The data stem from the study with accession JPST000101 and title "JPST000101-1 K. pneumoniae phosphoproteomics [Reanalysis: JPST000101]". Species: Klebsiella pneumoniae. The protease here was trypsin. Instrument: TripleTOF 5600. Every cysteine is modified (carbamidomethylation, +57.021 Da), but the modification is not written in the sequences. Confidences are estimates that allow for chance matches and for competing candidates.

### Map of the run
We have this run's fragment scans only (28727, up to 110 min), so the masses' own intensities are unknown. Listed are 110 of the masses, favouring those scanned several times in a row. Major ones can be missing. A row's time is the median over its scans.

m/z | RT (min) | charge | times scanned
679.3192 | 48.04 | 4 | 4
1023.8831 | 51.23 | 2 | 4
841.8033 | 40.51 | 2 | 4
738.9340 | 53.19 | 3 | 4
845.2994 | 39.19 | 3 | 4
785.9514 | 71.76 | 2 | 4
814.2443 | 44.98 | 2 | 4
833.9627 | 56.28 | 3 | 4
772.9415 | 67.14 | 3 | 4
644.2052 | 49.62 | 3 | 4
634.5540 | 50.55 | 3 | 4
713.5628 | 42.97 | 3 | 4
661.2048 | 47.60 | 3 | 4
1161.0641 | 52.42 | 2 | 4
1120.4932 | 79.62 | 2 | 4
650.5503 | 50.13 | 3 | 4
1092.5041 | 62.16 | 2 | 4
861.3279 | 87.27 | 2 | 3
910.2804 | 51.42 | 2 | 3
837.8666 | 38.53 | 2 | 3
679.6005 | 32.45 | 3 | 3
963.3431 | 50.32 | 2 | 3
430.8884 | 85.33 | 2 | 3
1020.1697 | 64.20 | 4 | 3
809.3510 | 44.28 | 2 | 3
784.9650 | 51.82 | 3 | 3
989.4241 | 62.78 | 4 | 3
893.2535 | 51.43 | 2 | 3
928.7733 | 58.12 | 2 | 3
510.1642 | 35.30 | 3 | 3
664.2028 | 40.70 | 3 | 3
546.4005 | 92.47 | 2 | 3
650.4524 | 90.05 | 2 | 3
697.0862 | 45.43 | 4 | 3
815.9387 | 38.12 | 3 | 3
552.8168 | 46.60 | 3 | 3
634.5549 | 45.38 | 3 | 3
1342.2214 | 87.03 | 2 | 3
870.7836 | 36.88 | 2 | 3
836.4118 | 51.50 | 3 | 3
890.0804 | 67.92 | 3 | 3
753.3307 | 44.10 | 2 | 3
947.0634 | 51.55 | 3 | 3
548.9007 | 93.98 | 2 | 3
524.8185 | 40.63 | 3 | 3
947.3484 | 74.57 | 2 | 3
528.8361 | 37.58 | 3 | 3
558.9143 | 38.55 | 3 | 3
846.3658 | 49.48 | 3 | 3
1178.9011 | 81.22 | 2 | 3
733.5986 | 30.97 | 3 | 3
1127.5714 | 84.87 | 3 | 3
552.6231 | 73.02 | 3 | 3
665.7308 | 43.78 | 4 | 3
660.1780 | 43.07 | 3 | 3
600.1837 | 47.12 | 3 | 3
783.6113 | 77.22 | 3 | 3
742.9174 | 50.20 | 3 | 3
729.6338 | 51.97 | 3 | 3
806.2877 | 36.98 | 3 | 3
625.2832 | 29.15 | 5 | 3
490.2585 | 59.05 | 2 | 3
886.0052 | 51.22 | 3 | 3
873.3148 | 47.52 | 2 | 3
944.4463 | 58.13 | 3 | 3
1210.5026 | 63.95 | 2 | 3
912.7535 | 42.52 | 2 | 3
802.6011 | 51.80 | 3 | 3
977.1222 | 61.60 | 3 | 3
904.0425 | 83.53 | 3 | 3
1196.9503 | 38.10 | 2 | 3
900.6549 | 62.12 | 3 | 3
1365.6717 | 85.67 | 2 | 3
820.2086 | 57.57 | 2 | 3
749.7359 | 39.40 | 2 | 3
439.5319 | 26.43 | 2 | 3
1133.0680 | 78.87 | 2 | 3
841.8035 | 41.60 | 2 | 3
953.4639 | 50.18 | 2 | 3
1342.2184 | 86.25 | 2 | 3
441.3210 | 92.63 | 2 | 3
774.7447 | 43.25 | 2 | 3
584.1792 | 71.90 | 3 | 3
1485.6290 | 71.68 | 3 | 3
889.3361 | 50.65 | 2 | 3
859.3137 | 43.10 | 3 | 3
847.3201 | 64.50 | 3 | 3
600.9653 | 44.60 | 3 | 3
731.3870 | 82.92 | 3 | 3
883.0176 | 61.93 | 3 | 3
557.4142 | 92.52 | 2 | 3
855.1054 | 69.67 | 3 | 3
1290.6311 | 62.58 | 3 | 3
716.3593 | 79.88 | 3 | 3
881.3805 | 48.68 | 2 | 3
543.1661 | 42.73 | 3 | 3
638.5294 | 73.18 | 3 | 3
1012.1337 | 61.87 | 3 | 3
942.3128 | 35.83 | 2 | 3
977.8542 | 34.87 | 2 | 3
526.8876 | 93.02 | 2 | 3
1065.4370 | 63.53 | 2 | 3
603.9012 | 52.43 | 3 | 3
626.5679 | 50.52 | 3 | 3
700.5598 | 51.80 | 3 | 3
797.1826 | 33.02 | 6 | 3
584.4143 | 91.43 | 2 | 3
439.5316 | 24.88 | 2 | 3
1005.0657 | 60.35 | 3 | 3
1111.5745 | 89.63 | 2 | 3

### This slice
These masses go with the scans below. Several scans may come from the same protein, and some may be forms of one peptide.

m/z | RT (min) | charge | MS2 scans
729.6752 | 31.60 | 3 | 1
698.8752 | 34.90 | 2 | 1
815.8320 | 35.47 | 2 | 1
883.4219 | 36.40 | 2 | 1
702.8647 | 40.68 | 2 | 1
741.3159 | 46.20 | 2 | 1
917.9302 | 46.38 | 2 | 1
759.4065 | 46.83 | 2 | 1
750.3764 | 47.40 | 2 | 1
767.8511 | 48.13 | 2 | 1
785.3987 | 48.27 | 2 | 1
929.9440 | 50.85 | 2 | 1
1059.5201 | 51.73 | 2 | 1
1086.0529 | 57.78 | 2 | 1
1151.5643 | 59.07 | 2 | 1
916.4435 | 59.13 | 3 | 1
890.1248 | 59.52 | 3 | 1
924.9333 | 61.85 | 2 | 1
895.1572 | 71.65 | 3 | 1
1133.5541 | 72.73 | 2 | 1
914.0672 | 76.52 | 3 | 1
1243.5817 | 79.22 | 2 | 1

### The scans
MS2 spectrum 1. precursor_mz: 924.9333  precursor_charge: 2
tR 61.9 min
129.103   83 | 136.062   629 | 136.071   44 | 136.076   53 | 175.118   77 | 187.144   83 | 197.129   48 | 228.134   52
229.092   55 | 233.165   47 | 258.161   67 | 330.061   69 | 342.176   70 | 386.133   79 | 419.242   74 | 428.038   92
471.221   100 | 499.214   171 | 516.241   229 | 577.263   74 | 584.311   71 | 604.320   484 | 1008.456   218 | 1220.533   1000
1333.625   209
Peak labels:
y1 +R	175.118
y3 +PF	419.242
y5 +AN	604.320
y9	1008.456
y11 +PD	1220.533
y12 +L	1333.625
b5	516.241
b4-17	386.133
b5-17	499.214
internal NL	228.134
internal NN	229.092
internal NNL	342.176
Peptide candidates:
1) SSNNLLPDSMADANPFR	90%
Protein: Z-ring associated protein G (FZ928_23910, A0A5C2LNC0)

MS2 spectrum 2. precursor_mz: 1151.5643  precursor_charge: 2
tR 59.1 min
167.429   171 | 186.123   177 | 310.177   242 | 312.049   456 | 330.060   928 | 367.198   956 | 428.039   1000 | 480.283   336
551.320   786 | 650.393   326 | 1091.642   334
Peak labels:
y2 +YK	310.177
y3 +G	367.198
y4 +I	480.283
y5 +A	551.320
y6 +V	650.393
Peptide candidates:
1) NN(+0.98)GTNNFYTANLGNGVVAIGYK	20%
2) NNGTNNFYTANLGN(+0.98)GVVAIGYK	15%
3) NNGTNNFYTANLGNGVVAIGYK with an M+1 precursor	10%
The 1 Da shift has two readings: isotope or deamidation.
Protein: Membrane protein insertase YidC (yidC, A6TG08), if the peptide is right

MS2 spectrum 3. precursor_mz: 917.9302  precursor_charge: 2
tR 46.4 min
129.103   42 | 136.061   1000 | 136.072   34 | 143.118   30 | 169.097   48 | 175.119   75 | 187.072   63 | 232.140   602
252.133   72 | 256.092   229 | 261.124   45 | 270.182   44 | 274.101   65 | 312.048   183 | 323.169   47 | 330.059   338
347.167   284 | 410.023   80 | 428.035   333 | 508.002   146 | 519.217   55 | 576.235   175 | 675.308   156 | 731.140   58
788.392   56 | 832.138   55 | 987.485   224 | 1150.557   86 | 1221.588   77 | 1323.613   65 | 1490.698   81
Peak labels: none made
Peptide candidates: unidentified

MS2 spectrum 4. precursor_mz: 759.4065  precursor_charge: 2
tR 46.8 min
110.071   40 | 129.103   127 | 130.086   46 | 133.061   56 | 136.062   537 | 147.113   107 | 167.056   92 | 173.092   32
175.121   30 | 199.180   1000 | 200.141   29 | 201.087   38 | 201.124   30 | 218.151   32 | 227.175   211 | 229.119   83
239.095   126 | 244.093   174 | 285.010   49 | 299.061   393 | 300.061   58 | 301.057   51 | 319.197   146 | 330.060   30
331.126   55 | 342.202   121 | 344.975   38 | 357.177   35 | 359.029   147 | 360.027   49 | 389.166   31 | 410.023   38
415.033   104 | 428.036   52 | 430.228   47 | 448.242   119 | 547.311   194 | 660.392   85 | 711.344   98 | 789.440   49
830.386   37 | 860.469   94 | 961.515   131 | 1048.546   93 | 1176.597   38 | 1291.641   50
Peak labels:
y1 +K	147.113
y2 +A	218.151
y3 +T	319.197
y4 +E	448.242
y5 +V	547.311
y6 +I	660.392
y7 +E	789.440
y8 +A	860.469
y9 +T	961.515
y10 +S	1048.546
y11 +Q	1176.597
y12 +D	1291.641
b2 +LI	227.175
b3 +D	342.202
y1-18	129.103
y1-17	130.086
y2-18	200.141
y2-17	201.124
y4-18	430.228
a2	199.180
internal TA	173.092
internal AE	201.087
internal ID	229.119
internal DQ	244.093
internal DQS	331.126
internal IDQ	357.177
internal STAE	389.166
Peptide candidates:
1) LIDQSTAEIVETAK	99%
Protein: Small ribosomal subunit protein uS10 (rpsJ, A6TEX3)

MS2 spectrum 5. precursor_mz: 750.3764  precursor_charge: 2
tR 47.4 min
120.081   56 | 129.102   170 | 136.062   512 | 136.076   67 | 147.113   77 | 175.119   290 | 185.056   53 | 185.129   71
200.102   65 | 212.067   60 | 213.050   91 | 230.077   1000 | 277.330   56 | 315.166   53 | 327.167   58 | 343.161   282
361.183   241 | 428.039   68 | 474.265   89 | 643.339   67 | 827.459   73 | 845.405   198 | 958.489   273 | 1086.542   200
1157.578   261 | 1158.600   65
Peak labels:
y1 +R	175.119
y3 +GE	361.183
y4 +I	474.265
y7 +NQE	845.405
y8 +L	958.489
y9 +Q	1086.542
y10 +A	1157.578
b2 +DN	230.077
b3 +I	343.161
b2-18	212.067
b2-17	213.050
a3	315.166
internal IA	185.129
internal AQ	200.102
Peptide candidates:
1) DNIAQLNQEIGER	99%
Protein: Aerobic respiration control sensor protein (arcB, A0A378B3K2)

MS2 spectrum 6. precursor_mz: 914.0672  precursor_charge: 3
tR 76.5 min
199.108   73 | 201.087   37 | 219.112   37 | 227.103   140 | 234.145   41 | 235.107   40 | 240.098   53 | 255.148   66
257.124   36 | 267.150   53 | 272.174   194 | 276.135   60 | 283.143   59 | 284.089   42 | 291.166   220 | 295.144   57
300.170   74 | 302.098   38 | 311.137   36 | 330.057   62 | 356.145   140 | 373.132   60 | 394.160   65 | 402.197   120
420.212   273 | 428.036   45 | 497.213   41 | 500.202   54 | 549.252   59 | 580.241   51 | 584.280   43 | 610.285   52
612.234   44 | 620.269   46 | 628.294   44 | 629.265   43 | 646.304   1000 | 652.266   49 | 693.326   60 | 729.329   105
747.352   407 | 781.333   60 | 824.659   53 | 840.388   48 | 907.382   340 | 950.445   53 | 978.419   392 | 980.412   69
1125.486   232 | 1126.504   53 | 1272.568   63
Peak labels:
y2 +SK	234.145
y3 +G	291.166
y4 +E	420.212
y5 +E	549.252
y6 +P	646.304
y7 +T	747.352
y8 +C	907.382
y9 +A	978.419
y10 +F	1125.486
y11 +F	1272.568
b2 +WL	300.170
b5 +TEY	693.326
b6 +F	840.388
y4-18	402.197
y6-18	628.294
b7-18	950.445
a2	272.174
internal TP	199.108
internal AE	201.087
internal FA	219.112
internal PE	227.103
internal QQ	257.124
internal FF-28	267.150
internal FQ	276.135
internal YF-28	283.143
internal EGD-18	284.089
internal FF	295.144
internal EGD	302.098
internal YF	311.137
internal PEE	356.145
internal AEGD	373.132
internal TEY	394.160
internal PEEGS	500.202
Peptide candidates:
1) WLTEYFQQAEGDFFACTPEEGSK	99%
Protein: Quinone-dependent D-lactate dehydrogenase (dld, A6TBL6)

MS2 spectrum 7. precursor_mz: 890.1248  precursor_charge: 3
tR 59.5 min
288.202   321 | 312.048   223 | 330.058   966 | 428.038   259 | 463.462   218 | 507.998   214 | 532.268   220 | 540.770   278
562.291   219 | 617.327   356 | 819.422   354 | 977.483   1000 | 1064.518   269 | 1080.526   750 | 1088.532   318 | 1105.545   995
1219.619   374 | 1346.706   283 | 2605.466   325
Peak labels:
y2 +LR	288.202
y5 +AEE	617.327
y7 +TT	819.422
y9 +SA	977.483
y10 +Q	1105.545
y12 +QL	1346.706
b10	1080.526
b10(2+)	540.770
y10-17	1088.532
b5-17	562.291
Peptide candidates:
1) QLTHVLSDDAVAAQLQSATTAEELR with an M+1 precursor	90%
Protein: Multiphosphoryl transfer protein (fruB, A0A658GRQ3)

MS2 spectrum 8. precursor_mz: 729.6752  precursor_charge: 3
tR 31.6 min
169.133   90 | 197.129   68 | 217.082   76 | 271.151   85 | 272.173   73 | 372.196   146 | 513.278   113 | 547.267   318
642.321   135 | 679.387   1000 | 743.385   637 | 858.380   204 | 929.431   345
Peak labels:
y2 +PR	272.173
y4 +QM(+15.99)	547.267
y6 +PV	743.385
y6(2+)	372.196
b2 +NR	271.151
b4 +LE	513.278
b5 +E	642.321
b8 +SEA	929.431
y6-64	679.387
internal PV-28	169.133
internal PV	197.129
internal ES	217.082
Peptide candidates:
1) NRLEESEASNDQAPVQM(+15.99)PR	90%
Protein: Z-ring associated protein G (FZ928_23910, A0A5C2LNC0)

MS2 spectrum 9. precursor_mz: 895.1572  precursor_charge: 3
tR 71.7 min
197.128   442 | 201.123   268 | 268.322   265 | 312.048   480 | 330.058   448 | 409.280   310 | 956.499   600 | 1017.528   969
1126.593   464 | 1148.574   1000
Peak labels:
y8	956.499
y10 +VA	1126.593
b10	1017.528
b11 +M	1148.574
internal PV	197.128
internal PVIV	409.280
Peptide candidates:
1) HGPLALIDAEMPVIVVAPNNELLEK with an M+1 precursor	60%
Protein: Glutamine--fructose-6-phosphate aminotransferase [isomerizing] (glmS_3, A0A378CMI3), if the peptide is right

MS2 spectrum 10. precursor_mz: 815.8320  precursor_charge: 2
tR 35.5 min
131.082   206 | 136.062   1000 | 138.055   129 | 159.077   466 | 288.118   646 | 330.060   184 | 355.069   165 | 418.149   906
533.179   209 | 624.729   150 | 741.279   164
Peak labels:
y2 +Y(+79.97)R	418.149
y3 +D	533.179
y5 +AH	741.279
b2 +SA	159.077
b3 +E	288.118
a2	131.082
Peptide candidates:
1) SAELLDNM(+15.99)AHDY(+79.97)R	90%
Protein: Z-ring associated protein G (FZ928_23910, A0A5C2LNC0)

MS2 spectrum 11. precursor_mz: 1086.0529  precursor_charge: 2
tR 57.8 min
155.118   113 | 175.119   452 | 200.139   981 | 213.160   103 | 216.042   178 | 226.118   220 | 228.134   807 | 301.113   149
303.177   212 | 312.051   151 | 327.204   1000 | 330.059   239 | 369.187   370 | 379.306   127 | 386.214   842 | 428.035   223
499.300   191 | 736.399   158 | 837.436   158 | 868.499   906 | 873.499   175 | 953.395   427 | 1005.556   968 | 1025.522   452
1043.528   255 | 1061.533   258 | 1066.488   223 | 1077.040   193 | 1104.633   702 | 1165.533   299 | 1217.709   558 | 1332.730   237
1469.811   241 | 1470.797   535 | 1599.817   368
Peak labels:
y1 +R	175.119
y3 +PN	386.214
y4 +L	499.300
y8	868.499
y9 +H	1005.556
y10 +V	1104.633
y11 +I	1217.709
y12 +D	1332.730
y13 +H	1469.811
b3 +GQD	301.113
b9	953.395
b10 +I	1066.488
b11 +V	1165.533
y3-17	369.187
precursor-17(2+)	1077.040
internal IV	213.160
Peptide candidates:
1) GQDASIEHDIVHGLQALPNR with an M+1 precursor	99%
Protein: Glutamine--fructose-6-phosphate aminotransferase [isomerizing] (glmS_3, A0A378CMI3)

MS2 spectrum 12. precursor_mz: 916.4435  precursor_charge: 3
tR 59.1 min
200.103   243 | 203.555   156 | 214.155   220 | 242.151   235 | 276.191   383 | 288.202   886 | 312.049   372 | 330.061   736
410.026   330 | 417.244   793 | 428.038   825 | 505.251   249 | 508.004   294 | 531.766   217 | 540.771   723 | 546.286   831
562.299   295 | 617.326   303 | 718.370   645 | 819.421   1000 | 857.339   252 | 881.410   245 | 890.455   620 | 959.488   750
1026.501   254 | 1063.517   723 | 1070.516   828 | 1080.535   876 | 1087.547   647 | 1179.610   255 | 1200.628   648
Peak labels:
y2 +LR	288.202
y3 +E	417.244
y4 +E	546.286
y5 +A	617.326
y6 +T	718.370
y7 +T	819.421
y8 +A	890.455
b2 +QL	242.151
b9(2+)	505.251
b10 +A	1080.535
b10(2+)	540.771
b11 +V	1179.610
y9-98	959.488
y10-98	1087.547
y11-98	1200.628
b5-17	562.299
b10-17	1063.517
b10-18(2+)	531.766
a2	214.155
internal AQ	200.103
Peptide candidates:
1) QLTHVLSDDAVAAQLQS(+79.97)ATTAEELR	99%
Protein: Multiphosphoryl transfer protein (fruB, A0A658GRQ3)

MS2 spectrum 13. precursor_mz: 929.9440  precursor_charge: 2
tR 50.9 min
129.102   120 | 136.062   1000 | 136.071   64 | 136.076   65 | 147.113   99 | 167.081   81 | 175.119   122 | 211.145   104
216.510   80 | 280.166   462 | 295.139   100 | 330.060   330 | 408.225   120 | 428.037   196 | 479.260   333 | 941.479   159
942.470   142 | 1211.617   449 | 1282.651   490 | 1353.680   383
Peak labels:
y1 +R	175.119
y8	941.479
y11 +GNV	1211.617
y12 +A	1282.651
y13 +A	1353.680
b4-98	295.139
b5-98	408.225
b6-98	479.260
internal PL	211.145
Peptide candidates:
1) GAS(+79.97)PLAAGNVTNDLSHVR	90%
Protein: PTS system mannitol-specific EIICBA component (mtlA, Q9XBM7)

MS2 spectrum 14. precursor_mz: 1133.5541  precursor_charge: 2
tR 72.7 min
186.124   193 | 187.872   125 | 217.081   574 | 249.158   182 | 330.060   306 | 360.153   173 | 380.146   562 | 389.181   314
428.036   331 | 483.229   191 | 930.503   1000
Peak labels:
y8	930.503
b2 +SE	217.081
b3 +Y	380.146
internal PDF	360.153
Peptide candidates:
1) SEYLGDPDFVNVPWQALTSK	60%
Protein: Glutathione hydrolase proenzyme (DM078_27990, A0AB73VVF0), if the peptide is right

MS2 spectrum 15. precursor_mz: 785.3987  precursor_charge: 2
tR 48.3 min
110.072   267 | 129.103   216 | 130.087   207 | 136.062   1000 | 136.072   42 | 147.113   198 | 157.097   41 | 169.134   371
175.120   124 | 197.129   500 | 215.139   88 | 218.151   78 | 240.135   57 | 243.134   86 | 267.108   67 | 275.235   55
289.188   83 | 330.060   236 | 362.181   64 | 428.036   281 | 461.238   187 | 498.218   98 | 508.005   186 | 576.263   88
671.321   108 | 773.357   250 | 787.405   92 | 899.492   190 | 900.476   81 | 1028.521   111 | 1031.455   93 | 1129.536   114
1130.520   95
Peak labels:
y1 +K	147.113
y2 +A	218.151
y3 +A	289.188
y5 +GD	461.238
y6 +D	576.263
y9 +LPI	899.492
y10 +E	1028.521
b2 +GV	157.097
b6	671.321
y1-17	130.087
b3-18	240.135
a2	129.103
internal PIDGD	498.218
H immonium	110.072
Peptide candidates:
1) GVTFHELPIDGDAAK	99%
Protein: Protein-export protein SecB (secB, A0A5C2LHQ7)

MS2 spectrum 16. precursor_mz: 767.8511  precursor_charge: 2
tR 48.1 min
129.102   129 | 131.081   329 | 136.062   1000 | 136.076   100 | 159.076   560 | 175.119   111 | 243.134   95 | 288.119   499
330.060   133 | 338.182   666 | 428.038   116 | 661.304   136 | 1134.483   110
Peak labels:
y1 +R	175.119
y2 +Y	338.182
y5 +AHD	661.304
b2 +SA	159.076
b3 +E	288.119
a2	131.081
internal EL	243.134
Y immonium	136.076
Peptide candidates:
1) SAELLDNMAHDYR	99%
Protein: Z-ring associated protein G (FZ928_23910, A0A5C2LNC0)

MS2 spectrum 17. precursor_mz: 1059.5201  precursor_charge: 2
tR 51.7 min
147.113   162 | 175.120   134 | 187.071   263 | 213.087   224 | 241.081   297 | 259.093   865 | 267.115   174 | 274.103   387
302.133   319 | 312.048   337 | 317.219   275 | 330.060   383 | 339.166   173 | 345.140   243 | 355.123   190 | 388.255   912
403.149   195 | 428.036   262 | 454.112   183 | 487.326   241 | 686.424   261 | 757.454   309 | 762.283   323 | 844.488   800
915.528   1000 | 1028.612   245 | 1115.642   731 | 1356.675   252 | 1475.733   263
Peak labels:
y1 +K	147.113
y3 +GL	317.219
y4 +A	388.255
y5 +V	487.326
y7 +AQ	686.424
y8 +A	757.454
y9 +S	844.488
y10 +A	915.528
y11 +L	1028.612
y12 +S	1115.642
b3 +VSD	302.133
internal DA	187.071
internal SDA	274.103
internal SDAA	345.140
Peptide candidates:
1) VSDAASNDNESLASAAQVAGLK	99%
Protein: Periplasmic chaperone PpiD (B5L96_18695, A0A422ZQ93)

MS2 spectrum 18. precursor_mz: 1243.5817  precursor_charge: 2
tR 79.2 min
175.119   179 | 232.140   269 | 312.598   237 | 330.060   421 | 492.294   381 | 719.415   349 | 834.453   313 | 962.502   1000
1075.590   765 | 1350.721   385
Peak labels:
y1 +R	175.119
y2 +G	232.140
y4 +FL	492.294
y6 +NI	719.415
y7 +D	834.453
y9 +GA	962.502
y10 +L	1075.590
y12 +FQ	1350.721
Peptide candidates:
1) DSFDDTNNNLFQLGADNIFLGR	90%
Protein: PTS system mannitol-specific EIICBA component (mtlA, Q9XBM7)

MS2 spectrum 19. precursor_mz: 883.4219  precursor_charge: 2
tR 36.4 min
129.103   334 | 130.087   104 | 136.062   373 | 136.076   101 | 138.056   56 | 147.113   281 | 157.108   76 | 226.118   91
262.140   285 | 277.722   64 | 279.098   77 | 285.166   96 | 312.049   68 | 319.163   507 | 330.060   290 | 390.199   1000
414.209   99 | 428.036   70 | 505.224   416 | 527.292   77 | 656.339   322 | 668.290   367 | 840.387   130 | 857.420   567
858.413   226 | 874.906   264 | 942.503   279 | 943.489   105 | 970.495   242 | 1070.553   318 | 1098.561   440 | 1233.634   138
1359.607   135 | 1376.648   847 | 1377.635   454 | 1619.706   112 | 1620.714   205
Peak labels:
y1 +K	147.113
y2 +D	262.140
y3 +G	319.163
y4 +A	390.199
y5 +D	505.224
y6 +Y	668.290
b2 +RQ	285.166
b3 +E	414.209
b4 +I	527.292
b5 +E	656.339
b7 +SN	857.420
b8 +L	970.495
b9 +Q	1098.561
b11 +YD	1376.648
b14 +AGD	1619.706
y1-18	129.103
y1-17	130.087
b7-17	840.387
b11-17	1359.607
a8	942.503
a9	1070.553
precursor-17(2+)	874.906
internal YD	279.098
Y immonium	136.076
b14 13C	1620.714
Peptide candidates:
1) RQEIESNLQYDAGDK	99%
Protein: Glutamine--fructose-6-phosphate aminotransferase [isomerizing] (glmS_3, A0A378CMI3)

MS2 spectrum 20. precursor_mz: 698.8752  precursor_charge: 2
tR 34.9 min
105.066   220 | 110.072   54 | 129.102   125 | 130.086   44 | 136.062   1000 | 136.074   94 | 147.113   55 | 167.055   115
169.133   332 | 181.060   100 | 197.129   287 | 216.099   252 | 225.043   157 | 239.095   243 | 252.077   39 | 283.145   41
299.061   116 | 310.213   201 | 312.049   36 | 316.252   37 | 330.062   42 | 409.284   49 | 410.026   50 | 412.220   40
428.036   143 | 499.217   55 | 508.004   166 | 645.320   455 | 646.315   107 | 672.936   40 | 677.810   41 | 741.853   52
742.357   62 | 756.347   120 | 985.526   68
Peak labels:
y1 +K	147.113
y6	645.320
y9 +LVQ	985.526
b2 +SQ	216.099
b4 +PV	412.220
y1-18	129.102
y1-17	130.086
y7-17	756.347
internal PVL	310.213
internal PGQTD	499.217
Peptide candidates:
1) SQPVLVQPGQTDK	90%
Protein: Membrane protein insertase YidC (yidC, A6TG08)

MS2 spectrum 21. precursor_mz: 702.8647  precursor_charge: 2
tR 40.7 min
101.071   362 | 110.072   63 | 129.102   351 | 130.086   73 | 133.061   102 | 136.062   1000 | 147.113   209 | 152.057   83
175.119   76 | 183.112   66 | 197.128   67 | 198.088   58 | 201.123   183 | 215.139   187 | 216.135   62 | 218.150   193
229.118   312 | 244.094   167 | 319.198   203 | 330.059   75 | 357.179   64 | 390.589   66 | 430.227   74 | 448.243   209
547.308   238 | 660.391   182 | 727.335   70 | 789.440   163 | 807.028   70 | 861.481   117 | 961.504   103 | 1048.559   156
Compared with scan 4, this peptide measures about 113.08 Da lighter. Recurring here: scan 4's y1, y2, y3, y4, y5, y6, y7 and y10. Moved by the same mass: that scan's b3 to 229.118 (b2 here).
Peak labels:
y1 +K	147.113
y2 +A	218.150
y3 +T	319.198
y4 +E	448.243
y5 +V	547.308
y6 +I	660.391
y7 +E	789.440
y10 +STA	1048.559
b2 +ID	229.118
b3 +Q	357.179
y1-18	129.102
y1-17	130.086
y4-18	430.227
b7-18	727.335
a2	201.123
internal DQ	244.094
Q immonium	101.071
Peptide candidates:
1) IDQSTAEIVETAK	99%
Protein: Small ribosomal subunit protein uS10 (rpsJ, A6TEX3)

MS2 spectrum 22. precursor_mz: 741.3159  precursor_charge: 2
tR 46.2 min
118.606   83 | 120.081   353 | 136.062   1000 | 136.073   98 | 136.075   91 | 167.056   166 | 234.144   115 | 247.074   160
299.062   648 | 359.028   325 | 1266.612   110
Peak labels:
y2 +SK	234.144
b2 +DM	247.074
F immonium	120.081
Peptide candidates:
1) DMFLDDQGNPDSK	60%
Protein: Glutathione hydrolase proenzyme (DM078_27990, A0AB73VVF0), if the peptide is right

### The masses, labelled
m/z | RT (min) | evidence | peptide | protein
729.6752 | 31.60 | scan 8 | NRLEESEASNDQAPVQM(+15.99)PR | Z-ring associated protein G (A0A5C2LNC0)
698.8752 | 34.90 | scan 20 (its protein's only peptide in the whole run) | SQPVLVQPGQTDK | yidC (rests on one peptide)
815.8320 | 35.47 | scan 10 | SAELLDNM(+15.99)AHDY(+79.97)R | Z-ring associated protein G (A0A5C2LNC0)
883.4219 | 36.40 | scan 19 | RQEIESNLQYDAGDK | Glutamine--fructose-6-phosphate aminotransferase [isomerizing] (A0A378CMI3)
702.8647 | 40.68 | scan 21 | IDQSTAEIVETAK | rpsJ
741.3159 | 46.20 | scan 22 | DMFLDDQGNPDSK (uncertain) | Glutathione hydrolase proenzyme (A0AB73VVF0), if the peptide is right
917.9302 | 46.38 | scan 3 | unknown | -
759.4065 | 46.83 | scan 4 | LIDQSTAEIVETAK | rpsJ
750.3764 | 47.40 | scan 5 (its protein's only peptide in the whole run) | DNIAQLNQEIGER | arcB (rests on one peptide)
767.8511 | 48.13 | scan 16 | SAELLDNMAHDYR | Z-ring associated protein G (A0A5C2LNC0)
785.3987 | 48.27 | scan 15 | GVTFHELPIDGDAAK | secB
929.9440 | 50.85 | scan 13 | GAS(+79.97)PLAAGNVTNDLSHVR | mtlA
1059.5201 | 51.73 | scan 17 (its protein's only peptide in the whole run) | VSDAASNDNESLASAAQVAGLK | Periplasmic chaperone PpiD (A0A422ZQ93) (rests on one peptide)
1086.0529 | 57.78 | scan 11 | GQDASIEHDIVHGLQALPNR with an M+1 precursor | Glutamine--fructose-6-phosphate aminotransferase [isomerizing] (A0A378CMI3)
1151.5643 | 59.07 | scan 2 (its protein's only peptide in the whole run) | NN(+0.98)GTNNFYTANLGNGVVAIGYK (only a guess) | yidC, if the peptide is right (rests on one peptide)
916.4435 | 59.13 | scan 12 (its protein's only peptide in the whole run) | QLTHVLSDDAVAAQLQS(+79.97)ATTAEELR | fruB (rests on one peptide)
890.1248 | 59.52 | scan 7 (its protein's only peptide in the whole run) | QLTHVLSDDAVAAQLQSATTAEELR with an M+1 precursor | fruB (rests on one peptide)
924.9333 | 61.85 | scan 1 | SSNNLLPDSMADANPFR | Z-ring associated protein G (A0A5C2LNC0)
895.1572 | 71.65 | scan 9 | HGPLALIDAEMPVIVVAPNNELLEK with an M+1 precursor (uncertain) | Glutamine--fructose-6-phosphate aminotransferase [isomerizing] (A0A378CMI3), if the peptide is right
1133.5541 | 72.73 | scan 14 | SEYLGDPDFVNVPWQALTSK (uncertain) | Glutathione hydrolase proenzyme (A0AB73VVF0), if the peptide is right
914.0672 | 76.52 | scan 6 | WLTEYFQQAEGDFFACTPEEGSK | dld
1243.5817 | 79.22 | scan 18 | DSFDDTNNNLFQLGADNIFLGR | mtlA

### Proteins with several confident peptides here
- Scans 1, 8, 10 and 16: 3 peptides of Z-ring associated protein G (FZ928_23910, A0A5C2LNC0). These scans cover residues 59-71 and 80-115 of its 132 residues.
- Scans 4 and 21: 2 peptides of Small ribosomal subunit protein uS10 (rpsJ, A6TEX3). These scans cover residues 17-30 of its 103 residues.
- Scans 11 and 19: 2 peptides of Glutamine--fructose-6-phosphate aminotransferase [isomerizing] (glmS_3, A0A378CMI3). These scans cover residues 232-246 and 425-444 of its 609 residues. Scan 9 may belong here too.
- Scans 13 and 18: 2 peptides of PTS system mannitol-specific EIICBA component (mtlA, Q9XBM7). These scans cover residues 361-378 and 484-505 of its 635 residues.